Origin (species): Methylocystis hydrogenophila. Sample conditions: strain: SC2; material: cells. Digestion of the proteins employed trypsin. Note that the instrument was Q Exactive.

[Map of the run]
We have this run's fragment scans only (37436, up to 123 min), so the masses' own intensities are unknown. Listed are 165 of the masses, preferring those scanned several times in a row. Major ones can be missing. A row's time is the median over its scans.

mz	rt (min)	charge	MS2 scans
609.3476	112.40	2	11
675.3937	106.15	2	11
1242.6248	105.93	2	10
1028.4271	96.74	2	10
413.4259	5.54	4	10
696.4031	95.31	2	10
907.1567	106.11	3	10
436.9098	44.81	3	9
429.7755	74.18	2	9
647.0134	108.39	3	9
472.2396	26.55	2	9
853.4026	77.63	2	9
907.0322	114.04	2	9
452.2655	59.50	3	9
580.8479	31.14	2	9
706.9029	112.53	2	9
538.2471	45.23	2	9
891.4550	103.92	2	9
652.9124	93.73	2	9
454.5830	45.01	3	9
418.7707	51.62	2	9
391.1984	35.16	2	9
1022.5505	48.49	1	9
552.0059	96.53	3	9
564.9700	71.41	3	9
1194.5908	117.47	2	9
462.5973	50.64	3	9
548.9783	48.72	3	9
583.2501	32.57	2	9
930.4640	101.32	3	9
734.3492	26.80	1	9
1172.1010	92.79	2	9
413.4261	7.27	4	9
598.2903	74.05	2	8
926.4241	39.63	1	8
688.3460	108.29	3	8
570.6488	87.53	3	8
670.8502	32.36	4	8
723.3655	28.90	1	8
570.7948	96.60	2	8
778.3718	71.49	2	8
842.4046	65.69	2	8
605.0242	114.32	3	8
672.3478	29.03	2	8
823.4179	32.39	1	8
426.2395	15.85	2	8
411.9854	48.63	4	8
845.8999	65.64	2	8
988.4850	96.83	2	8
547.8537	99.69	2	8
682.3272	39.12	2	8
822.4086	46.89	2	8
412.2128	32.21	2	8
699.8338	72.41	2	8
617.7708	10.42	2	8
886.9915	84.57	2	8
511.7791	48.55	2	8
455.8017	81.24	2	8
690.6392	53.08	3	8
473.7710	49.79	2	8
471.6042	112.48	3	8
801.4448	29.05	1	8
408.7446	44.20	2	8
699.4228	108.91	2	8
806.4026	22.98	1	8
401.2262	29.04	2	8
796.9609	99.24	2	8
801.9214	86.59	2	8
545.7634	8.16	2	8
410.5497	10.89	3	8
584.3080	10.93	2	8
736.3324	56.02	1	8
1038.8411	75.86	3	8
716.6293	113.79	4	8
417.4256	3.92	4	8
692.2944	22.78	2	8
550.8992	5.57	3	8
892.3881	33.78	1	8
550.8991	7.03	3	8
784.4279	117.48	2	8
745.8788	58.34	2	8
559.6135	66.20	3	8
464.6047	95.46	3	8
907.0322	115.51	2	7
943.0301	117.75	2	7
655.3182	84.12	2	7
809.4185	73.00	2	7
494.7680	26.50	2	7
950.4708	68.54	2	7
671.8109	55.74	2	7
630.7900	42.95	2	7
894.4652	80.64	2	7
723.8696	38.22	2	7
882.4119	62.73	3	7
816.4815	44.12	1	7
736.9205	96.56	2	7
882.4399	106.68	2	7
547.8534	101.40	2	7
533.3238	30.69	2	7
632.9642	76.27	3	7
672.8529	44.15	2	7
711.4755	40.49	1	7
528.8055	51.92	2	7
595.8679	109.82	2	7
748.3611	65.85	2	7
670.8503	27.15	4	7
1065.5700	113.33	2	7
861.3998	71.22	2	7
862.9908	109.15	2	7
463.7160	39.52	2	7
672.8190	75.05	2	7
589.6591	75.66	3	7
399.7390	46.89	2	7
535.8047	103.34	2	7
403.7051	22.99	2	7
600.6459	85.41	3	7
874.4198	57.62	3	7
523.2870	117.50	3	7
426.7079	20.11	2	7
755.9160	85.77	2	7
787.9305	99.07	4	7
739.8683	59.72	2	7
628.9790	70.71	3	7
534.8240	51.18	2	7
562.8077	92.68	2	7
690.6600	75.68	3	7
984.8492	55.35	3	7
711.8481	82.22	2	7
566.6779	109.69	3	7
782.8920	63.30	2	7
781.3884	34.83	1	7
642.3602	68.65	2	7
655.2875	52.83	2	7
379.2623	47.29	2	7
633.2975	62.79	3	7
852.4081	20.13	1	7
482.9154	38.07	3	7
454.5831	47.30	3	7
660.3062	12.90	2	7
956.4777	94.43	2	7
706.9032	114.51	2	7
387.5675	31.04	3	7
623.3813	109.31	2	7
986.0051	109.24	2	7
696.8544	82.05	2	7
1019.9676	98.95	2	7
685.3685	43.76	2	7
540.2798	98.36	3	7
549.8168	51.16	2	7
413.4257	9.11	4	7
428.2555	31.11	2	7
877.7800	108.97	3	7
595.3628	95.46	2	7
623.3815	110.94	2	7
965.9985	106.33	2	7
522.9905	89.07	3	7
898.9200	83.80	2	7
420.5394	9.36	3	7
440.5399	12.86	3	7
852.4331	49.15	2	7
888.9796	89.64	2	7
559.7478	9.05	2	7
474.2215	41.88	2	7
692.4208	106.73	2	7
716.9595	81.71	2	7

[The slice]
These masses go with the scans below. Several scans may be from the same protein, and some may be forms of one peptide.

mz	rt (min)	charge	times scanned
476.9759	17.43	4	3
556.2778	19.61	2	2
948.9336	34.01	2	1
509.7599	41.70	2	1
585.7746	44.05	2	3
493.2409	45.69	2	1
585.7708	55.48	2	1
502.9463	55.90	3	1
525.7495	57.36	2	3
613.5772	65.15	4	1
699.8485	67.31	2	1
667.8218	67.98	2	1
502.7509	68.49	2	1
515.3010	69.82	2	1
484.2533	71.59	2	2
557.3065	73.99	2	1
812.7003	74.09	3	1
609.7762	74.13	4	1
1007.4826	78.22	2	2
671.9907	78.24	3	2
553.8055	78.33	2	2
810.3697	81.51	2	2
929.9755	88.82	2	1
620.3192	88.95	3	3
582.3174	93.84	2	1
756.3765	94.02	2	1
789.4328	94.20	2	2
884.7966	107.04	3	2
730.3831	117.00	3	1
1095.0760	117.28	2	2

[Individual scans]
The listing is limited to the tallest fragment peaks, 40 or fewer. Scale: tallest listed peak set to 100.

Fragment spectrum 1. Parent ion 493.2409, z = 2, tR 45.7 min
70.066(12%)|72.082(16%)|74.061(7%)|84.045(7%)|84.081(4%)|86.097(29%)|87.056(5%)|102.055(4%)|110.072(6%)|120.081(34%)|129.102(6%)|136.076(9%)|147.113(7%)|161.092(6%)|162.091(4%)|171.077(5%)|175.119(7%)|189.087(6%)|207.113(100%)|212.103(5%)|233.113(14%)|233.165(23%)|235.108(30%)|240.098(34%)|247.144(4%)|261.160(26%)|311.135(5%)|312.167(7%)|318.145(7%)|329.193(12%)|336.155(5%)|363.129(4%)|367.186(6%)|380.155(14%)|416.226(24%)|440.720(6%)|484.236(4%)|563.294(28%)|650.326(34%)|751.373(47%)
Assignments:
m/z 175.12: y1 +R
m/z 329.19: y3 +PG
m/z 416.23: y4 +S
m/z 563.29: y5 +F
m/z 650.33: y6 +S
m/z 751.37: y7 +T
m/z 235.11: b2 +SF
m/z 336.16: b3 +T
m/z 312.17: y3-NH3
m/z 367.19: y7-H2O++
m/z 440.72: y8-H2O++
m/z 318.15: b3-H2O
m/z 207.11: a2
m/z 484.24: prec-H2O++
m/z 161.09: int. TS-CO
m/z 171.08: int. TS-H2O
m/z 189.09: int. TS
m/z 70.07: immonium P
m/z 74.06: immonium T
m/z 120.08: immonium F
Best candidate: SFTSFSPGR
How sure: 99%
Source protein: Host attachment protein (EHO51_13310, A0A3G8M957, Methylocystis rosea)

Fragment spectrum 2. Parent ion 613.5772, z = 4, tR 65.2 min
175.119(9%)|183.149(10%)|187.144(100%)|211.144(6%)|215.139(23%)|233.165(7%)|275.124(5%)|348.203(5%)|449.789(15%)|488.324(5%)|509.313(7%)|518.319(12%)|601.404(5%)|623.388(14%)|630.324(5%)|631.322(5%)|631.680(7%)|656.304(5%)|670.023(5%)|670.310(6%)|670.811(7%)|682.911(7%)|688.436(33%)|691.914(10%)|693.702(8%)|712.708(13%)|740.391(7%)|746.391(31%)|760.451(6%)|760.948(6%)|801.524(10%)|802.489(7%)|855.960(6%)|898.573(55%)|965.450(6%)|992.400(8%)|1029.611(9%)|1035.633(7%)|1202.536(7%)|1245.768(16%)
Assignments:
m/z 175.12: y1 +R
m/z 488.32: y4 +VTL
m/z 601.40: y5 +L
m/z 688.44: y6 +S
m/z 801.52: y7 +L
m/z 898.57: y8 +P
m/z 449.79: y8++
m/z 1035.63: y9 +H
m/z 518.32: y9++
m/z 1245.77: y11 +PI
m/z 623.39: y11++
m/z 691.91: y12++ +H
m/z 760.45: y13++ +H
m/z 631.68: y16+++ +NC(cam)V
m/z 670.02: y17+++ +D
m/z 693.70: y18+++ +A
m/z 712.71: y19+++ +G
m/z 746.39: y20+++ +T
m/z 215.14: b2 +TL
m/z 509.31: y9-H2O++
m/z 682.91: y12-H2O++
m/z 187.14: a2
m/z 183.15: int. PI-CO
m/z 211.14: int. PI
m/z 275.12: int. HH
m/z 348.20: int. HPI
m/z 760.95: y13++ isotope
Best candidate: TLTGADNC(cam)VHHPIHPLSLVTLR
How sure: 99%
Source protein: Methanethiol oxidase (F7D13_07160, A0ABX6ELE4, Methylocystis rosea)

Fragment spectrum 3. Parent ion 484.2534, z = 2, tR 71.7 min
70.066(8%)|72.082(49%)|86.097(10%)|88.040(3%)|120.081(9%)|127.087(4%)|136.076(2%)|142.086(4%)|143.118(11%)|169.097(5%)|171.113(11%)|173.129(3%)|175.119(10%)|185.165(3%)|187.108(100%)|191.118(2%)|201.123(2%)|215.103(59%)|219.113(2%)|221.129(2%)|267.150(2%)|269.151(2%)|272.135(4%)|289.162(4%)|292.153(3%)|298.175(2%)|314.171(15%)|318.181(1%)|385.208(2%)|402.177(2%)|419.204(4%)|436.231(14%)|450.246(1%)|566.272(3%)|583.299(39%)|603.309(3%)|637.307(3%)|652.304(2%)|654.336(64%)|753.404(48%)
Assignments:
m/z 175.12: y1 +R
m/z 289.16: y2 +N
m/z 436.23: y3 +F
m/z 583.30: y4 +F
m/z 292.15: y4++
m/z 654.34: y5 +A
m/z 753.40: y6 +V
m/z 215.10: b2 +DV
m/z 314.17: b3 +V
m/z 385.21: b4 +A
m/z 272.14: y2-NH3
m/z 419.20: y3-NH3
m/z 566.27: y4-NH3
m/z 637.31: y5-NH3
m/z 88.04: a1
m/z 187.11: a2
m/z 143.12: int. VA-CO
m/z 171.11: int. VA
m/z 191.12: int. AF-CO
m/z 219.11: int. AF
m/z 318.18: int. VAF
m/z 72.08: immonium V
m/z 120.08: immonium F
Best candidate: DVVAFFNR
How sure: 99%
Source protein: Methanethiol oxidase (F7D13_07160, A0ABX6ELE4, Methylocystis rosea)

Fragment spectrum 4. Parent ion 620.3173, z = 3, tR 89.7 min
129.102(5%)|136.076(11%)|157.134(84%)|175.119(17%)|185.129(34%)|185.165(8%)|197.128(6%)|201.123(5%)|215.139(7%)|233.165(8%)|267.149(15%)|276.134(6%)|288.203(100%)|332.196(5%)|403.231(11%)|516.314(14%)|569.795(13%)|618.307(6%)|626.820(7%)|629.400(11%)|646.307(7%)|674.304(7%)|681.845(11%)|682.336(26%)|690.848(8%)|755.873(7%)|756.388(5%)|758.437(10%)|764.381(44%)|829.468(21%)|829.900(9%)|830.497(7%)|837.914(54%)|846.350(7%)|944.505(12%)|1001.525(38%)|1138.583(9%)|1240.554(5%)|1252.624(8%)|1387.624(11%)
Assignments:
m/z 175.12: y1 +R
m/z 288.20: y2 +L
m/z 403.23: y3 +D
m/z 516.31: y4 +L
m/z 629.40: y5 +L
m/z 758.44: y6 +E
m/z 829.47: y7 +A
m/z 944.51: y8 +D
m/z 1001.53: y9 +G
m/z 1138.58: y10 +H
m/z 569.80: y10++
m/z 1252.62: y11 +N
m/z 626.82: y11++
m/z 690.85: y12++ +Q
m/z 764.38: y13++ +F
m/z 837.91: y14++ +F
m/z 185.13: b2 +AL
m/z 332.20: b3 +F
m/z 618.31: y11-NH3++
m/z 681.85: y12-H2O++
m/z 682.34: y12-NH3++
m/z 755.87: y13-NH3++
m/z 157.13: a2
m/z 276.13: int. FQ
Best candidate: ALFFQNHGDAELLDLR
How sure: 99%
Source protein: Host attachment protein (EHO51_13310, A0A3G8M957, Methylocystis rosea)

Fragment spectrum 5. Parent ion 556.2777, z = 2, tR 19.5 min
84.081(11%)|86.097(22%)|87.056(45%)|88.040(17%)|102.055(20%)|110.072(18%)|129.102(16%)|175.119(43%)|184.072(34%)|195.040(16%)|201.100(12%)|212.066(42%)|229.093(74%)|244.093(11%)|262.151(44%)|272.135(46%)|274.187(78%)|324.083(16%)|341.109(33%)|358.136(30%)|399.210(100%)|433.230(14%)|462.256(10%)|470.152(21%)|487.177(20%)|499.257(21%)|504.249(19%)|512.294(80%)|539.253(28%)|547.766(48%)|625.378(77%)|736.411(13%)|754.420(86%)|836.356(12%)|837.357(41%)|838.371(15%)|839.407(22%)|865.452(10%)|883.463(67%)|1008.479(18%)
Assignments:
m/z 175.12: y1 +R
m/z 262.15: y2 +S
m/z 399.21: y3 +H
m/z 512.29: y4 +I
m/z 625.38: y5 +L
m/z 754.42: y6 +E
m/z 883.46: y7 +E
m/z 499.26: y8++ +N
m/z 229.09: b2 +NN
m/z 358.14: b3 +E
m/z 487.18: b4 +E
m/z 736.41: y6-H2O
m/z 865.45: y7-H2O
m/z 433.23: y7-H2O++
m/z 212.07: b2-NH3
m/z 341.11: b3-NH3
m/z 470.15: b4-NH3
m/z 87.06: a1
m/z 201.10: a2
m/z 547.77: prec-NH3++
m/z 244.09: int. NE
m/z 86.10: immonium L/I
m/z 102.06: immonium E
m/z 110.07: immonium H
Best candidate: NNEELIHSR
How sure: 99%
Source protein: Methanethiol oxidase (F7D13_07160, A0ABX6ELE4, Methylocystis rosea)

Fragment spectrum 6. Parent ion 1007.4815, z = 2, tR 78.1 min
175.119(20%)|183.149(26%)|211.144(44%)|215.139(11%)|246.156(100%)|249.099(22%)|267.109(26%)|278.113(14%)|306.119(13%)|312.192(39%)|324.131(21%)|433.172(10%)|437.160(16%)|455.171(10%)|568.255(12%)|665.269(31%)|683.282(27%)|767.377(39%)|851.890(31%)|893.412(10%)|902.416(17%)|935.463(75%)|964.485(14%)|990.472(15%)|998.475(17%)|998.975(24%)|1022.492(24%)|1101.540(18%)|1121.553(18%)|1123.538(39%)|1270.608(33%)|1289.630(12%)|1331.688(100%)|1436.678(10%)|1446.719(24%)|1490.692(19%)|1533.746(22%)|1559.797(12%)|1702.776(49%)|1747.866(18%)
Assignments:
m/z 175.12: y1 +R
m/z 935.46: y8
m/z 1121.55: y9 +W
m/z 1331.69: y11 +PL
m/z 1446.72: y12 +D
m/z 1559.80: y13 +L
m/z 1747.87: y15 +GM
m/z 267.11: b2 +EH
m/z 324.13: b3 +G
m/z 455.17: b4 +M
m/z 568.26: b5 +L
m/z 683.28: b6 +D
m/z 893.41: b8 +PL
m/z 249.10: b2-H2O
m/z 306.12: b3-H2O
m/z 437.16: b4-H2O
m/z 665.27: b6-H2O
m/z 998.48: prec-H2O++
m/z 998.98: prec-NH3++
m/z 183.15: int. PL-CO
m/z 211.14: int. PL
Best candidate: EHGMLDPLWGQGNQIYR
How sure: 99%
Source protein: Methanethiol oxidase (F7D13_07160, A0ABX6ELE4, Methylocystis rosea)
Likely also present: GFYNPFSTHYNEVNLGR (2+), giving y8 964.49, y9 1101.54, y11 1289.63, y13 1533.75

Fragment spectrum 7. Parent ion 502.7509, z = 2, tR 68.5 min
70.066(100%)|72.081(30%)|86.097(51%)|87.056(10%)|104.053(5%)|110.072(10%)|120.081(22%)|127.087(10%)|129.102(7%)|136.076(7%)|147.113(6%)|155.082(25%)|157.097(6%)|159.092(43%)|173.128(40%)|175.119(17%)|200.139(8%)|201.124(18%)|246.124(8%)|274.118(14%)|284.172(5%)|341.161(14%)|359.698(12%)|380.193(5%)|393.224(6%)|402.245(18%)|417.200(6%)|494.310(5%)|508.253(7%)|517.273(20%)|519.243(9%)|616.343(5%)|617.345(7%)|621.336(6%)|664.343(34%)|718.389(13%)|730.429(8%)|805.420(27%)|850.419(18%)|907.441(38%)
Assignments:
m/z 175.12: y1 +R
m/z 402.25: y4 +AVG
m/z 517.27: y5 +D
m/z 664.34: y6 +F
m/z 850.42: y7 +W
m/z 907.44: y8 +G
m/z 155.08: b2 +PG
m/z 341.16: b3 +W
m/z 417.20: y7-NH3++
m/z 127.09: a2
m/z 129.10: int. VG-CO
m/z 157.10: int. VG
m/z 70.07: immonium P
m/z 72.08: immonium V
m/z 120.08: immonium F
m/z 159.09: immonium W
Best candidate: PGWFDAVGR
How sure: 99%
Source protein: FAD-dependent oxidoreductase (F7D13_05390, A0ABX6EFY3, Methylocystis rosea)

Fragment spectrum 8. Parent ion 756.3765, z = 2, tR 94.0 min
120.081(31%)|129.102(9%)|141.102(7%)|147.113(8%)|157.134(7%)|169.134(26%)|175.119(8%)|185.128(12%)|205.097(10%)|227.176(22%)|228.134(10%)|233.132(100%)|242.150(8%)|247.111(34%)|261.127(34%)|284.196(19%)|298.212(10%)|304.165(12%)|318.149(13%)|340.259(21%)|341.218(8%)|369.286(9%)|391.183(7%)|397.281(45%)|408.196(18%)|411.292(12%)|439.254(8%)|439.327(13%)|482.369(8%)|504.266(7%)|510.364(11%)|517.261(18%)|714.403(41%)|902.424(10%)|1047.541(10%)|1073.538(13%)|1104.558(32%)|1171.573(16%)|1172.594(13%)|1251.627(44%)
Assignments:
m/z 147.11: y1 +K
m/z 391.18: y3 +DE
m/z 504.27: y4 +L
m/z 714.40: y6 +PL
m/z 1047.54: y9 +GFE
m/z 1104.56: y10 +G
m/z 1251.63: y11 +F
m/z 261.13: b2 +M(ox)I
m/z 408.20: b3 +F
m/z 129.10: y1-H2O
m/z 1172.59: b11-CH4SO
m/z 233.13: a2
m/z 205.10: int. FG
m/z 227.18: int. LL
m/z 439.25: int. PLLD
m/z 120.08: immonium F
Best candidate: M(ox)IFGGFEPLLDEK
How sure: 99%
Source protein: DUF1428 domain-containing protein (F7D13_04430, A0ABX6EET3, Methylocystis rosea)

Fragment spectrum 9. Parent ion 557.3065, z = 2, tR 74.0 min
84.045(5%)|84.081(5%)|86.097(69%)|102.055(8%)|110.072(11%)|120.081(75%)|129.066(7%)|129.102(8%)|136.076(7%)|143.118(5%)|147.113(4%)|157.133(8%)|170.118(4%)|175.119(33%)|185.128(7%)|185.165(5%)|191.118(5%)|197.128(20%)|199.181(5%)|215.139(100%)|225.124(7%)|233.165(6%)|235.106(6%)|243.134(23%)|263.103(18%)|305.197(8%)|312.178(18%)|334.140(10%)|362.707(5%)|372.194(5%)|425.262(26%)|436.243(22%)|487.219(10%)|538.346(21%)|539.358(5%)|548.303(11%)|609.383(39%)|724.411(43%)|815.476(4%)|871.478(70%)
Assignments:
m/z 175.12: y1 +R
m/z 312.18: y2 +H
m/z 425.26: y3 +L
m/z 538.35: y4 +L
m/z 609.38: y5 +A
m/z 305.20: y5++
m/z 724.41: y6 +D
m/z 362.71: y6++
m/z 871.48: y7 +F
m/z 436.24: y7++
m/z 243.13: b2 +EI
m/z 225.12: b2-H2O
m/z 372.19: b3-H2O
m/z 487.22: b4-H2O
m/z 102.06: a1
m/z 215.14: a2
m/z 548.30: prec-H2O++
m/z 157.13: int. AL-CO
m/z 185.13: int. AL
m/z 235.11: int. FD-CO
m/z 263.10: int. FD
m/z 334.14: int. FDA
m/z 84.05: immonium E-H2O
m/z 86.10: immonium L/I
m/z 110.07: immonium H
m/z 120.08: immonium F
Best candidate: EIFDALLHR
How sure: 99%
Source protein: Transcriptional regulator (EHO51_14415, A0A3G8M7F5, Methylocystis rosea)

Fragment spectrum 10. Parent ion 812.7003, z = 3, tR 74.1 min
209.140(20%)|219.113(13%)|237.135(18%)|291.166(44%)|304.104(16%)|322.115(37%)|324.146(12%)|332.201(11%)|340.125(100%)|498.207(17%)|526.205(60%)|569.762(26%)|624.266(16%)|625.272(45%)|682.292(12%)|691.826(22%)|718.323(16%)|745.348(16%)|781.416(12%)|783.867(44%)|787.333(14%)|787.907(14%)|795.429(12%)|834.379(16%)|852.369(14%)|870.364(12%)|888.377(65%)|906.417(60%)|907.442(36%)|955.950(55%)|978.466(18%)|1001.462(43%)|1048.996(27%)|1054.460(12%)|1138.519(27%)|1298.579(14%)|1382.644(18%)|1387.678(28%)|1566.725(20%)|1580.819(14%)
Assignments:
m/z 291.17: y3 +GSK
m/z 624.27: y6 +SMD
m/z 787.33: y7 +Y
m/z 888.38: y8 +T
m/z 1001.46: y9 +I
m/z 1138.52: y10 +H
m/z 569.76: y10++
m/z 1382.64: y12 +PF
m/z 691.83: y12++
m/z 1566.73: y14 +PS
m/z 783.87: y14++
m/z 906.42: y17++ +GST
m/z 955.95: y18++ +V
m/z 1049.00: y19++ +W
m/z 745.35: y20+++ +H
m/z 340.13: b3 +DSH
m/z 526.21: b4 +W
m/z 625.27: b5 +V
m/z 682.29: b6 +G
m/z 1054.46: b10
m/z 1298.58: b12 +PF
m/z 718.32: b13++ +H
m/z 322.12: b3-H2O
m/z 852.37: b8-H2O
m/z 498.21: a4
m/z 324.15: int. HW
Best candidate: DSHWVGSTPSPFHITYSMDGSK
How sure: 99%
Source protein: Methanethiol oxidase (F7D13_07160, A0ABX6ELE4, Methylocystis rosea)

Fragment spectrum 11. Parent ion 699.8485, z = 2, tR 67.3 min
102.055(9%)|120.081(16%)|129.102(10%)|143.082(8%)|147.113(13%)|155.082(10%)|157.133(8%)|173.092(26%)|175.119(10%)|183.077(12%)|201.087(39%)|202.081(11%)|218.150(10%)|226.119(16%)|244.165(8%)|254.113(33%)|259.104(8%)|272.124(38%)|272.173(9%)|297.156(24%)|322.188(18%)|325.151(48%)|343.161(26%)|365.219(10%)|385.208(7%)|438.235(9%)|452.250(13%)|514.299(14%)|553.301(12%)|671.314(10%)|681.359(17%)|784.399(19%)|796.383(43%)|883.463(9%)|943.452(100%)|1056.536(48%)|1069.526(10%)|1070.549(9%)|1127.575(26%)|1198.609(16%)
Assignments:
m/z 147.11: y1 +K
m/z 218.15: y2 +A
m/z 365.22: y3 +F
m/z 452.25: y4 +S
m/z 553.30: y5 +T
m/z 681.36: y6 +Q
m/z 796.38: y7 +D
m/z 943.45: y8 +F
m/z 1056.54: y9 +L
m/z 1127.58: y10 +A
m/z 1198.61: y11 +A
m/z 201.09: b2 +EA
m/z 272.12: b3 +A
m/z 343.16: b4 +A
m/z 129.10: y1-H2O
m/z 183.08: b2-H2O
m/z 254.11: b3-H2O
m/z 325.15: b4-H2O
m/z 438.24: b5-H2O
m/z 102.06: a1
m/z 173.09: a2
m/z 143.08: int. AA
m/z 120.08: immonium F
Best candidate: EAAALFDQTSFAK
How sure: 99%
Source protein: FAD-dependent oxidoreductase (F7D13_05390, A0ABX6EFY3, Methylocystis rosea)

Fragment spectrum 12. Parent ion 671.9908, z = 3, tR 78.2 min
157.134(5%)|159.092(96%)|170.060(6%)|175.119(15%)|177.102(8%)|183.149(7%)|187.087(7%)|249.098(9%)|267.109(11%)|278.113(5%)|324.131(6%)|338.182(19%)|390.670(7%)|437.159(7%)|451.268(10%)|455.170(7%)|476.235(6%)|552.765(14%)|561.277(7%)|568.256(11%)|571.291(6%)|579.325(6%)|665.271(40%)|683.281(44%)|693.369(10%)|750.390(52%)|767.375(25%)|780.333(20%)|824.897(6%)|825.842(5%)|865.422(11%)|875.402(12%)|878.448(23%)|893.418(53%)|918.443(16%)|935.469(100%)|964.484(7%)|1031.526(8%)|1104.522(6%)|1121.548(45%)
The same neutral mass as scan 6, in a different charge state and at about the same time. Shared peaks include that scan's b3, b4, b5, b6, b8, y1, y8 and y9.
Assignments:
m/z 175.12: y1 +R
m/z 338.18: y2 +Y
m/z 451.27: y3 +I
m/z 579.33: y4 +Q
m/z 693.37: y5 +N
m/z 750.39: y6 +G
m/z 878.45: y7 +Q
m/z 935.47: y8 +G
m/z 1121.55: y9 +W
m/z 561.28: y9++
m/z 267.11: b2 +EH
m/z 324.13: b3 +G
m/z 455.17: b4 +M
m/z 568.26: b5 +L
m/z 683.28: b6 +D
m/z 780.33: b7 +P
m/z 390.67: b7++
m/z 893.42: b8 +L
m/z 918.44: y8-NH3
m/z 1104.52: y9-NH3
m/z 552.77: y9-NH3++
m/z 865.42: y15-H2O++
m/z 249.10: b2-H2O
m/z 437.16: b4-H2O
m/z 665.27: b6-H2O
m/z 875.40: b8-H2O
m/z 159.09: immonium W
Best candidate: EHGMLDPLWGQGNQIYR
How sure: 99%
Source protein: Methanethiol oxidase (F7D13_07160, A0ABX6ELE4, Methylocystis rosea)

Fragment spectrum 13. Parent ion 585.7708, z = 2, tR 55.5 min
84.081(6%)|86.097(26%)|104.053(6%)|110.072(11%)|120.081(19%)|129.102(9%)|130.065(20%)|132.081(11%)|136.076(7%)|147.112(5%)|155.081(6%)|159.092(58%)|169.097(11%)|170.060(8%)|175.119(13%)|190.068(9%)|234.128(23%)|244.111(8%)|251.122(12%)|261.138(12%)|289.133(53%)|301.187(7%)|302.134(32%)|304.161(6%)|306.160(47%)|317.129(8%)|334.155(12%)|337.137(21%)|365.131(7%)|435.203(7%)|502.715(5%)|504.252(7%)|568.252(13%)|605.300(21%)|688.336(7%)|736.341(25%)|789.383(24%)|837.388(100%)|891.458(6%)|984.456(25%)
Assignments:
m/z 175.12: y1 +R
m/z 504.25: y4 +NNT
m/z 605.30: y5 +T
m/z 736.34: y6 +M
m/z 837.39: y7 +T
m/z 984.46: y8 +F
m/z 334.16: b2 +WF
m/z 435.20: b3 +T
m/z 306.16: a2
m/z 104.05: immonium M
m/z 120.08: immonium F
m/z 159.09: immonium W
Best candidate: WFTMTNNTR
How sure: 99%
Source protein: Methanethiol oxidase (F7D13_07160, A0ABX6ELE4, Methylocystis rosea)

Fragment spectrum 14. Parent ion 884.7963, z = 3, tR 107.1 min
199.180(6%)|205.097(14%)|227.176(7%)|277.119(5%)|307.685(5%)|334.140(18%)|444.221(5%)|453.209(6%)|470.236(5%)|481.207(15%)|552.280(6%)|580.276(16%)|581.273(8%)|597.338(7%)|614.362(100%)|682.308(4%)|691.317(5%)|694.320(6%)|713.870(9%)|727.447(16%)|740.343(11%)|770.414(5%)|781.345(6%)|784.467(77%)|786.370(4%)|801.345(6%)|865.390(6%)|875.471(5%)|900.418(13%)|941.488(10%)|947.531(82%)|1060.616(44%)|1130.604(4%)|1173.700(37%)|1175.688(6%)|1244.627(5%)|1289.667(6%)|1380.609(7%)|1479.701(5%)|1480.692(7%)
Assignments:
m/z 614.36: y5
m/z 307.69: y5++
m/z 727.45: y6 +I
m/z 784.47: y7 +G
m/z 947.53: y8 +Y
m/z 1060.62: y9 +I
m/z 1173.70: y10 +L
m/z 205.10: b2 +GF
m/z 334.14: b3 +E
m/z 481.21: b4 +F
m/z 580.28: b5 +V
m/z 694.32: b6 +N
m/z 781.35: b7 +S
m/z 1380.61: b13
m/z 597.34: y5-NH3
m/z 1289.67: y23-NH3++
m/z 552.28: a5
m/z 199.18: int. LI-CO
m/z 227.18: int. LI
m/z 277.12: int. FE
Best candidate: GFEFVNSTQGAQNVLIYGIPTQIR
How sure: 99%
Source protein: Methanethiol oxidase (F7D13_07160, A0ABX6ELE4, Methylocystis rosea)

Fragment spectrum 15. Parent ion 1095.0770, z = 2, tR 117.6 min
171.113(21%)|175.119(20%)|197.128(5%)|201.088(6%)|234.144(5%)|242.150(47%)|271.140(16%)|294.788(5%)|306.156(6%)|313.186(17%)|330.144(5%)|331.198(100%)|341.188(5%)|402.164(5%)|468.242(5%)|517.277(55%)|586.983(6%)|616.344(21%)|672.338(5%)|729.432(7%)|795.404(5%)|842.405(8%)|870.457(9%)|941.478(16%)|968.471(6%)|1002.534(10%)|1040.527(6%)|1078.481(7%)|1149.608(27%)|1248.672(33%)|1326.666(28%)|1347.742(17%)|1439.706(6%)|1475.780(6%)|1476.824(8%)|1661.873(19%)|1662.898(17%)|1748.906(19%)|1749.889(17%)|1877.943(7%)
Assignments:
m/z 234.14: y2 +SK
m/z 331.20: y3 +P
m/z 517.28: y4 +W
m/z 616.34: y5 +V
m/z 729.43: y6 +I
m/z 1002.53: y8 +SW
m/z 1149.61: y9 +F
m/z 1248.67: y10 +V
m/z 1347.74: y11 +V
m/z 1475.78: y12 +Q
m/z 1661.87: y14 +GE
m/z 1748.91: y15 +S
m/z 171.11: b2 +AV
m/z 242.15: b3 +A
m/z 313.19: b4 +A
m/z 842.41: b9
m/z 941.48: b10 +V
m/z 1040.53: b11 +V
m/z 271.14: int. AAQ
m/z 402.16: int. QSGE
Best candidate: AVAAQSGEQVVFSWIVWPSK
How sure: 99%
Source protein: DUF1428 domain-containing protein (F7D13_04430, A0ABX6EET3, Methylocystis rosea)

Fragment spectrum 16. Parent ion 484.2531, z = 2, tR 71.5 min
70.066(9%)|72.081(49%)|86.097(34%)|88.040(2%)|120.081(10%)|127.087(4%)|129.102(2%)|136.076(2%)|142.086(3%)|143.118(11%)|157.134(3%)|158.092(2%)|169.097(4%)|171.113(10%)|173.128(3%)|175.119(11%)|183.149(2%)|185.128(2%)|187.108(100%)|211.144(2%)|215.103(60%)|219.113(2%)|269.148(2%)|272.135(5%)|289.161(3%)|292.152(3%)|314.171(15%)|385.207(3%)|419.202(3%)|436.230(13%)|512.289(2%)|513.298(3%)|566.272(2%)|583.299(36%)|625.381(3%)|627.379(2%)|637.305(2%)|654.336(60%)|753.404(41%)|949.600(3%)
The same precursor as scan 3 and at about the same time. The peaks in common include scan 3's b4, y1, y2, y3, y4, y4++, y5 and y6.
Assignments:
m/z 175.12: y1 +R
m/z 289.16: y2 +N
m/z 436.23: y3 +F
m/z 583.30: y4 +F
m/z 292.15: y4++
m/z 654.34: y5 +A
m/z 753.40: y6 +V
m/z 215.10: b2 +DV
m/z 314.17: b3 +V
m/z 385.21: b4 +A
m/z 158.09: y1-NH3
m/z 272.14: y2-NH3
m/z 419.20: y3-NH3
m/z 566.27: y4-NH3
m/z 637.31: y5-NH3
m/z 88.04: a1
m/z 187.11: a2
m/z 143.12: int. VA-CO
m/z 171.11: int. VA
m/z 219.11: int. AF
m/z 72.08: immonium V
m/z 120.08: immonium F
Best candidate: DVVAFFNR
How sure: 99%
Source protein: Methanethiol oxidase (F7D13_07160, A0ABX6ELE4, Methylocystis rosea)

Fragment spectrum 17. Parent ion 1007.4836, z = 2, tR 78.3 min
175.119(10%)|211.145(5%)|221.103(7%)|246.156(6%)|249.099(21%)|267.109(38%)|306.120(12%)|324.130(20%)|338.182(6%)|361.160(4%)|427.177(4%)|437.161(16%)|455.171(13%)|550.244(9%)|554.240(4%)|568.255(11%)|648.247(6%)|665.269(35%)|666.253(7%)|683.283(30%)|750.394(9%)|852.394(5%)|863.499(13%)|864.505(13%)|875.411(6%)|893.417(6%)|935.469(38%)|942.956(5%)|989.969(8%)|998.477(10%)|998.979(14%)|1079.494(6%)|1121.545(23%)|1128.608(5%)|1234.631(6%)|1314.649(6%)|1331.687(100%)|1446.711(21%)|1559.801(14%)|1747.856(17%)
Same neutral mass as scan 12, in a different charge state and at about the same time. The peaks in common include that scan's b5, b6, b8, y1, y2, y6, y8 and y9.
Assignments:
m/z 175.12: y1 +R
m/z 338.18: y2 +Y
m/z 750.39: y6
m/z 935.47: y8 +GQ
m/z 1121.55: y9 +W
m/z 1234.63: y10 +L
m/z 1331.69: y11 +P
m/z 1446.71: y12 +D
m/z 1559.80: y13 +L
m/z 1747.86: y15 +GM
m/z 942.96: y16++ +H
m/z 267.11: b2 +EH
m/z 324.13: b3 +G
m/z 455.17: b4 +M
m/z 568.26: b5 +L
m/z 683.28: b6 +D
m/z 893.42: b8 +PL
m/z 1079.49: b9 +W
m/z 1314.65: y11-NH3
m/z 249.10: b2-H2O
m/z 306.12: b3-H2O
m/z 437.16: b4-H2O
m/z 550.24: b5-H2O
m/z 665.27: b6-H2O
m/z 875.41: b8-H2O
m/z 427.18: a4
m/z 998.48: prec-H2O++
m/z 998.98: prec-NH3++
m/z 211.15: int. PL
Best candidate: EHGMLDPLWGQGNQIYR
How sure: 99%
Source protein: Methanethiol oxidase (F7D13_07160, A0ABX6ELE4, Methylocystis rosea)

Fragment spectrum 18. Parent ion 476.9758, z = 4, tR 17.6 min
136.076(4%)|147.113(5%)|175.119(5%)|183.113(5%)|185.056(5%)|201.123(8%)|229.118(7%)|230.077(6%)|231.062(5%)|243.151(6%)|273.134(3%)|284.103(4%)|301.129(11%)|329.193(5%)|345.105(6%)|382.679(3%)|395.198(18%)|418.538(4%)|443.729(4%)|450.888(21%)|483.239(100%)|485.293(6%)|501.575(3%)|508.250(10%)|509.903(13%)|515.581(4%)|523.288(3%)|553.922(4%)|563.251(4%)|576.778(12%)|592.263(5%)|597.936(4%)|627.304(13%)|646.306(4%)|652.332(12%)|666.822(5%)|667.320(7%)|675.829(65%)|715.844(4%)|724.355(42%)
Assignments: none made
Best candidate: no reliable match

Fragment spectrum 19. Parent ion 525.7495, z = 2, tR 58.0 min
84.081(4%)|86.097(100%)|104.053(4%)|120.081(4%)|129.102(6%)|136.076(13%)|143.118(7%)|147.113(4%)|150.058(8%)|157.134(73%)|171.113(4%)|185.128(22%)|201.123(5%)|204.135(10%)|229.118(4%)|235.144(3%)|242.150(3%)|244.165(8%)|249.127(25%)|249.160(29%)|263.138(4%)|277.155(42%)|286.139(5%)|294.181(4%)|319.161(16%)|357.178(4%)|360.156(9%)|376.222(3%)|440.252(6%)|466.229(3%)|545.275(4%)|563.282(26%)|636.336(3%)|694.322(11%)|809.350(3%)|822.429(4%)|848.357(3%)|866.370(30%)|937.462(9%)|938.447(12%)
Assignments:
m/z 147.11: y1 +K
m/z 204.14: y2 +G
m/z 319.16: y3 +D
m/z 466.23: y4 +F
m/z 563.28: y5 +P
m/z 694.32: y6 +M
m/z 809.35: y7 +D
m/z 866.37: y8 +G
m/z 185.13: b2 +AL
m/z 242.15: b3 +G
m/z 357.18: b4 +D
m/z 129.10: y1-H2O
m/z 545.28: y5-H2O
m/z 848.36: y8-H2O
m/z 157.13: a2
m/z 143.12: int. LG-CO
m/z 171.11: int. LG
m/z 286.14: int. LGD
m/z 360.16: int. PFD
m/z 84.08: immonium K-NH3
m/z 86.10: immonium L/I
m/z 104.05: immonium M
m/z 120.08: immonium F
Best candidate: ALGDMPFDGK
How sure: 99%
Source protein: DUF1428 domain-containing protein (F7D13_04430, A0ABX6EET3, Methylocystis rosea)

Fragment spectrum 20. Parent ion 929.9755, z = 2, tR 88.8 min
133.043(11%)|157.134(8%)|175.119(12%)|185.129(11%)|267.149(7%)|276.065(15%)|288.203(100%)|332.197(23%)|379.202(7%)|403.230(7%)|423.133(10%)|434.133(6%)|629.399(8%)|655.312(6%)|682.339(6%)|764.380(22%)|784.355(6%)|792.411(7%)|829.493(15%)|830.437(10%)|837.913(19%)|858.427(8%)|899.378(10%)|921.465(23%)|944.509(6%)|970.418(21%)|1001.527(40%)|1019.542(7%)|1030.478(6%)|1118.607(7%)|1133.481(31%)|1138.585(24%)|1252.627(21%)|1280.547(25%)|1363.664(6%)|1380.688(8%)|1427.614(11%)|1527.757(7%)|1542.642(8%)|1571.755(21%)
Same neutral mass as scan 4, in a different charge state. The peaks in common include that scan's y3, y5, y8, y9, y10, y11, y13++ and y14++.
Assignments:
m/z 175.12: y1 +R
m/z 288.20: y2 +L
m/z 403.23: y3 +D
m/z 629.40: y5 +LL
m/z 944.51: y8 +DAE
m/z 1001.53: y9 +G
m/z 1138.59: y10 +H
m/z 1252.63: y11 +N
m/z 1380.69: y12 +Q
m/z 1527.76: y13 +F
m/z 764.38: y13++
m/z 837.91: y14++ +F
m/z 185.13: b2 +AL
m/z 332.20: b3 +F
m/z 858.43: b7
m/z 1030.48: b9 +GD
m/z 1571.76: b14
m/z 1363.66: y12-NH3
m/z 682.34: y12-NH3++
m/z 157.13: a2
m/z 830.44: a7
m/z 921.47: prec-NH3++
Best candidate: ALFFQNHGDAELLDLR
How sure: 99%
Source protein: Host attachment protein (EHO51_13310, A0A3G8M957, Methylocystis rosea)
Likely also present: SAC(cam)DFFYADEFETMK (2+), giving y3 379.20, b4 434.13, y5 655.31, y6 784.36, y7 899.38, y8 970.42, y9 1133.48, y10 1280.55, y11 1427.61, y12 1542.64

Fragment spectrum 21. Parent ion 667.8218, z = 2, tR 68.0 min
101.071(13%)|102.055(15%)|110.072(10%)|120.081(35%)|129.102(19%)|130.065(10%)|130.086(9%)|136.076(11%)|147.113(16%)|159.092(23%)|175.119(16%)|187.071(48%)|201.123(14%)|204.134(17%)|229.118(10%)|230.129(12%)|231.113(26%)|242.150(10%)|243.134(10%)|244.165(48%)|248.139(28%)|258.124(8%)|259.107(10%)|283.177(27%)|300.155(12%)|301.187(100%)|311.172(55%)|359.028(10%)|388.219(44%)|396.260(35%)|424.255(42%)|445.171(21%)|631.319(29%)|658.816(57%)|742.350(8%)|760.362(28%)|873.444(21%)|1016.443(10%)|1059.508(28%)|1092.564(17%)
Assignments:
m/z 147.11: y1 +K
m/z 204.13: y2 +G
m/z 301.19: y3 +P
m/z 388.22: y4 +S
m/z 631.32: y6 +GW
m/z 760.36: y7 +E
m/z 873.44: y8 +L
m/z 1059.51: y10 +GE
m/z 129.10: y1-H2O
m/z 130.09: y1-NH3
m/z 283.18: y3-H2O
m/z 742.35: y7-H2O
m/z 258.12: b2-H2O
m/z 259.11: b2-NH3
m/z 445.17: b4-NH3
m/z 1016.44: b9-H2O
m/z 101.07: a1
m/z 248.14: a2
m/z 658.82: prec-H2O++
m/z 187.07: int. GE
m/z 243.13: int. EL
m/z 300.16: int. GEL
m/z 102.06: immonium E
m/z 120.08: immonium F
m/z 159.09: immonium W
Best candidate: QFGELEGWSPGK
How sure: 99%
Source protein: Uncharacterized protein (LMG27198_26190, A0A9W6GV45, Methylocystis echinoides)

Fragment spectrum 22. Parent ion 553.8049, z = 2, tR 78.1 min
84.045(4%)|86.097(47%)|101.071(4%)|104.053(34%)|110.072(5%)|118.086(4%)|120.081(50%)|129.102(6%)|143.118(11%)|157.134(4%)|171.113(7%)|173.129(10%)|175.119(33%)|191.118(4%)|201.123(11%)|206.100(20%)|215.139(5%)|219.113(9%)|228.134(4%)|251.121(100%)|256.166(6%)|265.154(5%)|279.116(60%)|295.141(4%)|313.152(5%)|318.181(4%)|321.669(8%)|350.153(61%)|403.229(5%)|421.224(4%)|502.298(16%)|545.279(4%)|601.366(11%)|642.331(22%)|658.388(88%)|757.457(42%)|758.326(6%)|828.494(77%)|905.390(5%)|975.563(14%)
Assignments:
m/z 175.12: y1 +R
m/z 403.23: y3 +ID
m/z 502.30: y4 +V
m/z 601.37: y5 +V
m/z 658.39: y6 +G
m/z 757.46: y7 +V
m/z 828.49: y8 +A
m/z 975.56: y9 +F
m/z 279.12: b2 +MF
m/z 350.15: b3 +A
m/z 251.12: a2
m/z 143.12: int. AV-CO
m/z 171.11: int. AV
m/z 191.12: int. FA-CO
m/z 219.11: int. FA
m/z 228.13: int. AVG
m/z 256.17: int. VGV
m/z 318.18: int. FAV
m/z 86.10: immonium L/I
m/z 104.05: immonium M
m/z 120.08: immonium F
Best candidate: MFAVGVVIDR
How sure: 99%
Source protein: Methanethiol oxidase (F7D13_07160, A0ABX6ELE4, Methylocystis rosea)

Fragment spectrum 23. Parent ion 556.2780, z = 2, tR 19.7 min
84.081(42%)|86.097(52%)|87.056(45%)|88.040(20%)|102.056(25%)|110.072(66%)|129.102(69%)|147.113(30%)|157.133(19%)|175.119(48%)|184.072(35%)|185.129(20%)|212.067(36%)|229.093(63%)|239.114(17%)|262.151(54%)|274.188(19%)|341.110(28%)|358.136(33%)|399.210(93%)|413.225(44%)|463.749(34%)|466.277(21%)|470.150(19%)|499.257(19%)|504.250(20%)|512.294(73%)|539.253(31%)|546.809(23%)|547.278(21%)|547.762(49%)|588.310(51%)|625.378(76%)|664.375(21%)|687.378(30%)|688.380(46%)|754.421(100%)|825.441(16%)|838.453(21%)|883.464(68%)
Same precursor as scan 5 and at about the same time. Shared peaks include scan 5's y1, y2, y3, y4, y5, y6, y7 and y8++.
Assignments:
m/z 175.12: y1 +R
m/z 262.15: y2 +S
m/z 399.21: y3 +H
m/z 512.29: y4 +I
m/z 625.38: y5 +L
m/z 754.42: y6 +E
m/z 883.46: y7 +E
m/z 499.26: y8++ +N
m/z 229.09: b2 +NN
m/z 358.14: b3 +E
m/z 212.07: b2-NH3
m/z 341.11: b3-NH3
m/z 470.15: b4-NH3
m/z 87.06: a1
m/z 547.28: prec-H2O++
m/z 547.76: prec-NH3++
m/z 86.10: immonium L/I
m/z 102.06: immonium E
m/z 110.07: immonium H
Best candidate: NNEELIHSR
How sure: 99%
Source protein: Methanethiol oxidase (F7D13_07160, A0ABX6ELE4, Methylocystis rosea)

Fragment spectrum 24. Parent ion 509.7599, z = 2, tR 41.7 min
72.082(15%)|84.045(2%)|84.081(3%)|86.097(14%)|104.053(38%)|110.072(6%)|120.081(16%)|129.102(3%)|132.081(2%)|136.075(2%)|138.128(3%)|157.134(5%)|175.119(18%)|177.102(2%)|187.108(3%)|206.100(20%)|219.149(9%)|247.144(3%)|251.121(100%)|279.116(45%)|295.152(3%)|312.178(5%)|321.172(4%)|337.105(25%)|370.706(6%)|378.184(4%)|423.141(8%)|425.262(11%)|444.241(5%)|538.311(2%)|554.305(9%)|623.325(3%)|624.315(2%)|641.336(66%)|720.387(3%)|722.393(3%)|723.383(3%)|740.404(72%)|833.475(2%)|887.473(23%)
Assignments:
m/z 175.12: y1 +R
m/z 312.18: y2 +H
m/z 425.26: y3 +L
m/z 554.31: y4 +E
m/z 641.34: y5 +S
m/z 321.17: y5++
m/z 740.40: y6 +V
m/z 370.71: y6++
m/z 887.47: y7 +F
m/z 444.24: y7++
m/z 279.12: b2 +MF
m/z 378.18: b3 +V
m/z 295.15: y2-NH3
m/z 623.33: y5-H2O
m/z 624.32: y5-NH3
m/z 722.39: y6-H2O
m/z 723.38: y6-NH3
m/z 251.12: a2
m/z 187.11: int. VS
m/z 219.15: int. FV-CO
m/z 247.14: int. FV
m/z 72.08: immonium V
m/z 84.05: immonium E-H2O
m/z 86.10: immonium L/I
m/z 104.05: immonium M
m/z 110.07: immonium H
m/z 120.08: immonium F
Best candidate: MFVSELHR
How sure: 99%
Source protein: Methanethiol oxidase (F7D13_07160, A0ABX6ELE4, Methylocystis rosea)

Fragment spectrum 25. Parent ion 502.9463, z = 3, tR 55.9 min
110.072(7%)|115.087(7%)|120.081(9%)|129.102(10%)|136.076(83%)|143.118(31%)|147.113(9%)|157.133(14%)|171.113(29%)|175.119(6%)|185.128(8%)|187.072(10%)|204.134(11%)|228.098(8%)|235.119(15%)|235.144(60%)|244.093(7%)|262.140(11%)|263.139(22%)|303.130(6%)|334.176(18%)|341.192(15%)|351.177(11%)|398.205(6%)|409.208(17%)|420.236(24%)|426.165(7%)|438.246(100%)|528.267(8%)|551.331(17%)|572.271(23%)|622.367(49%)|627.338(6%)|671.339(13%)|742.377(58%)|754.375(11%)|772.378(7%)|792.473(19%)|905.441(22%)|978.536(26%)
Assignments:
m/z 147.11: y1 +K
m/z 204.13: y2 +G
m/z 341.19: y3 +H
m/z 438.25: y4 +P
m/z 551.33: y5 +I
m/z 622.37: y6 +A
m/z 792.47: y8 +GI
m/z 978.54: y10 +GE
m/z 171.11: b2 +LG
m/z 772.38: b9
m/z 129.10: y1-H2O
m/z 420.24: y4-H2O
m/z 398.21: b5-H2O
m/z 754.38: b9-H2O
m/z 143.12: a2
m/z 157.13: int. IA-CO
m/z 185.13: int. IA
m/z 187.07: int. GE
m/z 235.12: int. PH
m/z 244.09: int. GEG
m/z 303.13: int. GSTG
m/z 110.07: immonium H
Best candidate: LGSTGIGEGIAIPHGK
How sure: 99%
Source protein: Transcriptional regulator (EHO51_14415, A0A3G8M7F5, Methylocystis rosea)
Likely also present: VYAVYFDK (2+), giving y2 262.14, b2 263.14, b3 334.18, y3 409.21, y4 572.27, y5 671.34, y6 742.38, y7 905.44

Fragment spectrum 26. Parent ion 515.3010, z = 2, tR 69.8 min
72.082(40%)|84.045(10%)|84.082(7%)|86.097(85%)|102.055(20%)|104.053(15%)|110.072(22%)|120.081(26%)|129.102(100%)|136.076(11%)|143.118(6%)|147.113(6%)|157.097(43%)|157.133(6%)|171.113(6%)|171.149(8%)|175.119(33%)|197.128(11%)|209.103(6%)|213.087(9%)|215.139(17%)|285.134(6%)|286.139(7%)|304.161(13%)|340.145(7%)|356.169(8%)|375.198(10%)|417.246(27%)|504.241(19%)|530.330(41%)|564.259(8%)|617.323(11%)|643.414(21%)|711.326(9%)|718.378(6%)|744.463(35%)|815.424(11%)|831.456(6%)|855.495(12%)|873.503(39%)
Assignments:
m/z 175.12: y1 +R
m/z 304.16: y2 +E
m/z 417.25: y3 +I
m/z 530.33: y4 +L
m/z 643.41: y5 +L
m/z 744.46: y6 +T
m/z 873.50: y7 +E
m/z 157.10: b2 +GV
m/z 286.14: b3 +E
m/z 129.10: a2
m/z 197.13: int. TL-H2O
m/z 215.14: int. TL
m/z 72.08: immonium V
m/z 84.05: immonium E-H2O
m/z 86.10: immonium L/I
m/z 102.06: immonium E
Best candidate: GVETLLIER
How sure: 99%
Source protein: FAD-dependent oxidoreductase (F7D13_05390, A0ABX6EFY3, Methylocystis rosea)

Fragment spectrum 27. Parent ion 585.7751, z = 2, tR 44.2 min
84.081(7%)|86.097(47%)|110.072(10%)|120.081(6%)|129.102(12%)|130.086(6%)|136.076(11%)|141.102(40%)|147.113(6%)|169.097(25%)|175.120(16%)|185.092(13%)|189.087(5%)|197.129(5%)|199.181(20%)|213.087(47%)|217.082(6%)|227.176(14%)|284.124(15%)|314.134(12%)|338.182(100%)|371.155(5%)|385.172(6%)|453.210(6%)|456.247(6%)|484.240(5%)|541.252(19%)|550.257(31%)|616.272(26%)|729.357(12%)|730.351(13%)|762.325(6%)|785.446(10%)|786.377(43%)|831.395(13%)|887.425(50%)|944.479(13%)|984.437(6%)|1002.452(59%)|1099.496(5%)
Assignments:
m/z 175.12: y1 +R
m/z 338.18: y2 +Y
m/z 453.21: y3 +D
m/z 616.27: y4 +Y
m/z 729.36: y5 +L
m/z 786.38: y6 +G
m/z 887.43: y7 +T
m/z 1002.45: y8 +D
m/z 1099.50: y9 +P
m/z 550.26: y9++
m/z 169.10: b2 +AP
m/z 284.12: b3 +D
m/z 385.17: b4 +T
m/z 984.44: y8-H2O
m/z 541.25: y9-H2O++
m/z 141.10: a2
m/z 185.09: int. PD-CO
m/z 189.09: int. DT-CO
m/z 213.09: int. PD
m/z 217.08: int. DT
m/z 314.13: int. PDT
m/z 371.16: int. PDTG
m/z 484.24: int. PDTGL
m/z 86.10: immonium L/I
m/z 136.08: immonium Y
Best candidate: APDTGLYDYR
How sure: 99%
Source protein: Methanethiol oxidase (F7D13_07160, A0ABX6ELE4, Methylocystis rosea)

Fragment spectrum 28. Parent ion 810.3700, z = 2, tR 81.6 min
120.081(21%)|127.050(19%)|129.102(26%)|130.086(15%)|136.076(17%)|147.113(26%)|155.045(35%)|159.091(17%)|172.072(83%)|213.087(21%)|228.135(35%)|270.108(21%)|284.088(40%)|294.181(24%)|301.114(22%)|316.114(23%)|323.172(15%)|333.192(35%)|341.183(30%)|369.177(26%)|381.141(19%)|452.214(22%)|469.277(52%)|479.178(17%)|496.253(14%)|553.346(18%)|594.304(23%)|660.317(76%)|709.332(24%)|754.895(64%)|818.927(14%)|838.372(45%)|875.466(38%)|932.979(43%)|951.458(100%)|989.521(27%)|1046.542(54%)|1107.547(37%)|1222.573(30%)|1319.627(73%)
Assignments:
m/z 147.11: y1 +K
m/z 294.18: y2 +F
m/z 594.30: y4 +NW
m/z 709.33: y5 +D
m/z 838.37: y6 +E
m/z 951.46: y7 +L
m/z 1107.55: y9 +GV
m/z 1222.57: y10 +D
m/z 1319.63: y11 +P
m/z 660.32: y11++
m/z 172.07: b2 +GN
m/z 301.11: b3 +E
m/z 129.10: y1-H2O
m/z 130.09: y1-NH3
m/z 155.05: b2-NH3
m/z 284.09: b3-NH3
m/z 381.14: b4-NH3
m/z 213.09: int. PD
m/z 270.11: int. PDG
m/z 369.18: int. PDGV
m/z 120.08: immonium F
m/z 159.09: immonium W
Best candidate: GNEPDGVLEDNWFK
How sure: 99%
Source protein: Methanethiol oxidase (F7D13_07160, A0ABX6ELE4, Methylocystis rosea)

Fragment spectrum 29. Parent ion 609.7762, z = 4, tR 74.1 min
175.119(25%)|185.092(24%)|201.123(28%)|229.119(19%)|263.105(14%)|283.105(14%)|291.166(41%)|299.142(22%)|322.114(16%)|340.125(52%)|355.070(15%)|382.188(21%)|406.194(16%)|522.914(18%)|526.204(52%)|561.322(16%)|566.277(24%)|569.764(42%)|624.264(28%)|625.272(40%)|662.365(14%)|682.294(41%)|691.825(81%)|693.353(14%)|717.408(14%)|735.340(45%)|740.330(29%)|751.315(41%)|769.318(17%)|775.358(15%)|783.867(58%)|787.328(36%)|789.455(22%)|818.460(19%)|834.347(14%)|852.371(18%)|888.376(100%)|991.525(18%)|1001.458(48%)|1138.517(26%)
Same neutral mass as scan 10, in a different charge state and at about the same time. Recurring here: that scan's y6, y7, y8, y9, y10, y10++, y12++ and y14++.
Assignments:
m/z 291.17: y3 +GSK
m/z 406.19: y4 +D
m/z 624.26: y6 +SM
m/z 787.33: y7 +Y
m/z 888.38: y8 +T
m/z 1001.46: y9 +I
m/z 1138.52: y10 +H
m/z 569.76: y10++
m/z 691.83: y12++ +PF
m/z 735.34: y13++ +S
m/z 783.87: y14++ +P
m/z 522.91: y14+++
m/z 340.13: b3 +DSH
m/z 526.20: b4 +W
m/z 625.27: b5 +V
m/z 682.29: b6 +G
m/z 775.36: y14-NH3++
m/z 322.11: b3-H2O
m/z 751.32: b7-H2O
m/z 852.37: b8-H2O
m/z 185.09: int. PS
m/z 382.19: int. PFH
Best candidate: DSHWVGSTPSPFHITYSMDGSK
How sure: 99%
Source protein: Methanethiol oxidase (F7D13_07160, A0ABX6ELE4, Methylocystis rosea)

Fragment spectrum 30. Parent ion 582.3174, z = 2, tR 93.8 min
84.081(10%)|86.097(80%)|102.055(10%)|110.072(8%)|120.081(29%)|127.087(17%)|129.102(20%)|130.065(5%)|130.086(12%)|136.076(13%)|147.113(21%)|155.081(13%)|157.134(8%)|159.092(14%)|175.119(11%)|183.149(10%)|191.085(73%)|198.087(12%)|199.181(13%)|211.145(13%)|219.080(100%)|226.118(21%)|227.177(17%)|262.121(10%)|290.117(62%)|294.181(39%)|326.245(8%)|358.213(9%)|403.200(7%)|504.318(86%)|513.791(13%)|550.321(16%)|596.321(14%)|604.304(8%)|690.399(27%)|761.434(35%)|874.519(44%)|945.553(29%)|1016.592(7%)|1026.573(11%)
Assignments:
m/z 147.11: y1 +K
m/z 294.18: y2 +F
m/z 504.32: y4 +PI
m/z 690.40: y5 +W
m/z 761.43: y6 +A
m/z 874.52: y7 +L
m/z 945.55: y8 +A
m/z 1016.59: y9 +A
m/z 219.08: b2 +M(ox)A
m/z 290.12: b3 +A
m/z 403.20: b4 +L
m/z 129.10: y1-H2O
m/z 130.09: y1-NH3
m/z 155.08: b2-CH4SO
m/z 226.12: b3-CH4SO
m/z 596.32: b6-CH4SO
m/z 191.09: a2
m/z 262.12: a3
m/z 550.32: prec-CH4SO++
m/z 183.15: int. PI-CO
m/z 211.15: int. PI
m/z 358.21: int. PIF
m/z 84.08: immonium K-NH3
m/z 86.10: immonium L/I
m/z 120.08: immonium F
m/z 159.09: immonium W
Best candidate: M(ox)AALAWPIFK
How sure: 99%
Source protein: DUF1428 domain-containing protein (F7D13_04430, A0ABX6EET3, Methylocystis rosea)

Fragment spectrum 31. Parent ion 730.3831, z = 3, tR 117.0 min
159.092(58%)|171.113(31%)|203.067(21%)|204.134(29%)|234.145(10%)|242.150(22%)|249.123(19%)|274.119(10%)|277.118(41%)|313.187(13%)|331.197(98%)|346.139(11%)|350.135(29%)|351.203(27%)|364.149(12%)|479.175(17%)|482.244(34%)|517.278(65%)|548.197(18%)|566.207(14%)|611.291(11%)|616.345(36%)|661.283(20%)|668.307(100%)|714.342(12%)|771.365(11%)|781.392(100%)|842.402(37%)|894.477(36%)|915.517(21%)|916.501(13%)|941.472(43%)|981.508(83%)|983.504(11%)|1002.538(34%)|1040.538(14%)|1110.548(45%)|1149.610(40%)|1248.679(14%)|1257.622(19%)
Same neutral mass as scan 15, in a different charge state. The peaks in common include that scan's b11, y2, y3, y4, y5, y8, y9 and y10.
Assignments:
m/z 234.15: y2 +SK
m/z 331.20: y3 +P
m/z 517.28: y4 +W
m/z 616.35: y5 +V
m/z 915.52: y7 +WI
m/z 1002.54: y8 +S
m/z 1149.61: y9 +F
m/z 1248.68: y10 +V
m/z 171.11: b2 +AV
m/z 242.15: b3 +A
m/z 313.19: b4 +A
m/z 714.34: b8
m/z 842.40: b9 +Q
m/z 941.47: b10 +V
m/z 1040.54: b11 +V
m/z 1257.62: b13-NH3
m/z 274.12: int. SW
m/z 159.09: immonium W
Best candidate: AVAAQSGEQVVFSWIVWPSK
How sure: 99%
Source protein: DUF1428 domain-containing protein (F7D13_04430, A0ABX6EET3, Methylocystis rosea)

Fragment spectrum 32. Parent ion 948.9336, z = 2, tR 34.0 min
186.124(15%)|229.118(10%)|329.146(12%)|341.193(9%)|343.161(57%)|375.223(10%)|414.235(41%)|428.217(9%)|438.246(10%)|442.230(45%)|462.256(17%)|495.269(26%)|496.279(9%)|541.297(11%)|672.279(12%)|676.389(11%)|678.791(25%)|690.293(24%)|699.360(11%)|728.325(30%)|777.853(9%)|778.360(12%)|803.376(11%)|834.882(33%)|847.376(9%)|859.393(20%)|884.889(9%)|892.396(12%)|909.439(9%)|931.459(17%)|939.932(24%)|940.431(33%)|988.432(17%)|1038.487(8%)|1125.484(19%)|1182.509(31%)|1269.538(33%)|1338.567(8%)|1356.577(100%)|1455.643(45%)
Assignments:
m/z 341.19: y3 +HGK
m/z 438.25: y4 +P
m/z 495.27: y5 +G
m/z 699.36: y7 +GF
m/z 859.39: y8 +C(cam)
m/z 988.43: y9 +E
m/z 1125.48: y10 +H
m/z 1182.51: y11 +G
m/z 1269.54: y12 +S
m/z 1356.58: y13 +S
m/z 678.79: y13++
m/z 1455.64: y14 +V
m/z 728.33: y14++
m/z 777.85: y15++ +V
m/z 834.88: y16++ +N
m/z 892.40: y17++ +D
m/z 229.12: b2 +LD
m/z 343.16: b3 +N
m/z 442.23: b4 +V
m/z 541.30: b5 +V
m/z 909.44: b9
m/z 1038.49: b10 +E
m/z 847.38: b16++
m/z 186.12: y2-H2O
m/z 1338.57: y13-H2O
m/z 414.24: a4
m/z 939.93: prec-H2O++
m/z 940.43: prec-NH3++
m/z 329.15: int. DNV
m/z 428.22: int. DNVV
m/z 778.36: y15++ isotope
Best candidate: LDNVVSSGHEC(cam)GFGPHGK
How sure: 99%
Source protein: Methanethiol oxidase (F7D13_07160, A0ABX6ELE4, Methylocystis rosea)

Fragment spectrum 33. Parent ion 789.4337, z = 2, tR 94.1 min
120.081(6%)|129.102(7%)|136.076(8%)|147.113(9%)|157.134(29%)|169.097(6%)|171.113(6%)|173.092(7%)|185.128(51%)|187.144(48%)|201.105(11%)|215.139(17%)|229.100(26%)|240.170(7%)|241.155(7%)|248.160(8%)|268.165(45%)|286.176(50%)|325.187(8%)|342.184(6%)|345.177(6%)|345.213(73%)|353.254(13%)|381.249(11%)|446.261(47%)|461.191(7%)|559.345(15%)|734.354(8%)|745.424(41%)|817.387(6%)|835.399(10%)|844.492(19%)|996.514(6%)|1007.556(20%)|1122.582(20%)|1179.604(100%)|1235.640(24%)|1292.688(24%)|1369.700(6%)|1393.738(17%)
Assignments:
m/z 147.11: y1 +K
m/z 248.16: y2 +T
m/z 345.21: y3 +P
m/z 446.26: y4 +T
m/z 559.35: y5 +L
m/z 745.42: y6 +W
m/z 844.49: y7 +V
m/z 1007.56: y8 +Y
m/z 1122.58: y9 +D
m/z 1179.60: y10 +G
m/z 1292.69: y11 +L
m/z 1393.74: y12 +T
m/z 185.13: b2 +LA
m/z 286.18: b3 +T
m/z 129.10: y1-H2O
m/z 268.17: b3-H2O
m/z 381.25: b4-H2O
m/z 157.13: a2
m/z 171.11: int. LG
m/z 173.09: int. AT
m/z 187.14: int. TL-CO
m/z 215.14: int. TL
m/z 136.08: immonium Y
Best candidate: LATLGDYVWLTPTK
How sure: 99%
Source protein: a variant or close relative of Methanethiol oxidase (F7D13_07160, A0ABX6ELE4, Methylocystis rosea)

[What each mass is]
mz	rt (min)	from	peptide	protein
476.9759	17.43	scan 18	unknown	-
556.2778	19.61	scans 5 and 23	NNEELIHSR	Methanethiol oxidase (A0ABX6ELE4)
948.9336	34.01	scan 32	LDNVVSSGHEC(cam)GFGPHGK	Methanethiol oxidase (A0ABX6ELE4)
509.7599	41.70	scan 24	MFVSELHR	Methanethiol oxidase (A0ABX6ELE4)
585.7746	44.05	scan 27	APDTGLYDYR	Methanethiol oxidase (A0ABX6ELE4)
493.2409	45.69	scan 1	SFTSFSPGR	Host attachment protein (A0A3G8M957)
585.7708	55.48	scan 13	WFTMTNNTR	Methanethiol oxidase (A0ABX6ELE4)
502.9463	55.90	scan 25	LGSTGIGEGIAIPHGK	Transcriptional regulator (A0A3G8M7F5)
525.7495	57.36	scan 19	ALGDMPFDGK	DUF1428 domain-containing protein (A0ABX6EET3)
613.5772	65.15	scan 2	TLTGADNC(cam)VHHPIHPLSLVTLR	Methanethiol oxidase (A0ABX6ELE4)
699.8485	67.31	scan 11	EAAALFDQTSFAK	FAD-dependent oxidoreductase (A0ABX6EFY3)
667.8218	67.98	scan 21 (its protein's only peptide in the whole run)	QFGELEGWSPGK	Uncharacterized protein (A0A9W6GV45) (rests on one peptide)
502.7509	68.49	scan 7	PGWFDAVGR	FAD-dependent oxidoreductase (A0ABX6EFY3)
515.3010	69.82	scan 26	GVETLLIER	FAD-dependent oxidoreductase (A0ABX6EFY3)
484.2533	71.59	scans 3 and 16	DVVAFFNR	Methanethiol oxidase (A0ABX6ELE4)
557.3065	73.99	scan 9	EIFDALLHR	Transcriptional regulator (A0A3G8M7F5)
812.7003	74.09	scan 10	DSHWVGSTPSPFHITYSMDGSK	Methanethiol oxidase (A0ABX6ELE4)
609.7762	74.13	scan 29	DSHWVGSTPSPFHITYSMDGSK	Methanethiol oxidase (A0ABX6ELE4)
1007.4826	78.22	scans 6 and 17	EHGMLDPLWGQGNQIYR	Methanethiol oxidase (A0ABX6ELE4)
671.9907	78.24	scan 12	EHGMLDPLWGQGNQIYR	Methanethiol oxidase (A0ABX6ELE4)
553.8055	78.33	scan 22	MFAVGVVIDR	Methanethiol oxidase (A0ABX6ELE4)
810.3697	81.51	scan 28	GNEPDGVLEDNWFK	Methanethiol oxidase (A0ABX6ELE4)
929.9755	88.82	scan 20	ALFFQNHGDAELLDLR	Host attachment protein (A0A3G8M957)
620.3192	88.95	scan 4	ALFFQNHGDAELLDLR	Host attachment protein (A0A3G8M957)
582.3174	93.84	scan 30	M(ox)AALAWPIFK	DUF1428 domain-containing protein (A0ABX6EET3)
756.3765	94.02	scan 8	M(ox)IFGGFEPLLDEK	DUF1428 domain-containing protein (A0ABX6EET3)
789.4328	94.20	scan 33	LATLGDYVWLTPTK	a variant or close relative of Methanethiol oxidase (A0ABX6ELE4)
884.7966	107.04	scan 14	GFEFVNSTQGAQNVLIYGIPTQIR	Methanethiol oxidase (A0ABX6ELE4)
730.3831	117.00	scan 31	AVAAQSGEQVVFSWIVWPSK	DUF1428 domain-containing protein (A0ABX6EET3)
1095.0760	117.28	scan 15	AVAAQSGEQVVFSWIVWPSK	DUF1428 domain-containing protein (A0ABX6EET3)

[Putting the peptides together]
- Scans 1, 4 and 20: 2 peptides of Host attachment protein (EHO51_13310, A0A3G8M957, Methylocystis rosea). These scans cover residues 20-35 and 58-66 of its 149 residues.
- Scans 2, 3, 5, 6, 10, 12, 13, 14, 16, 17, 22, 23, 24, 27, 28, 29, 32 and 33: 13 peptides of Methanethiol oxidase (F7D13_07160, A0ABX6ELE4, Methylocystis rosea) or of its close relatives.
- Scans 7, 11 and 26: 3 peptides of FAD-dependent oxidoreductase (F7D13_05390, A0ABX6EFY3, Methylocystis rosea). These scans cover residues 30-38, 465-473 and 480-492 of its 815 residues.
- Scans 8, 15, 19, 30 and 31: 4 peptides of DUF1428 domain-containing protein (F7D13_04430, A0ABX6EET3, Methylocystis rosea). These scans cover residues 22-31, 57-76, 94-103 and 105-117 of its 118 residues.
- Scans 9 and 25: 2 peptides of Transcriptional regulator (EHO51_14415, A0A3G8M7F5, Methylocystis rosea). These scans cover residues 42-50 and 53-68 of its 154 residues.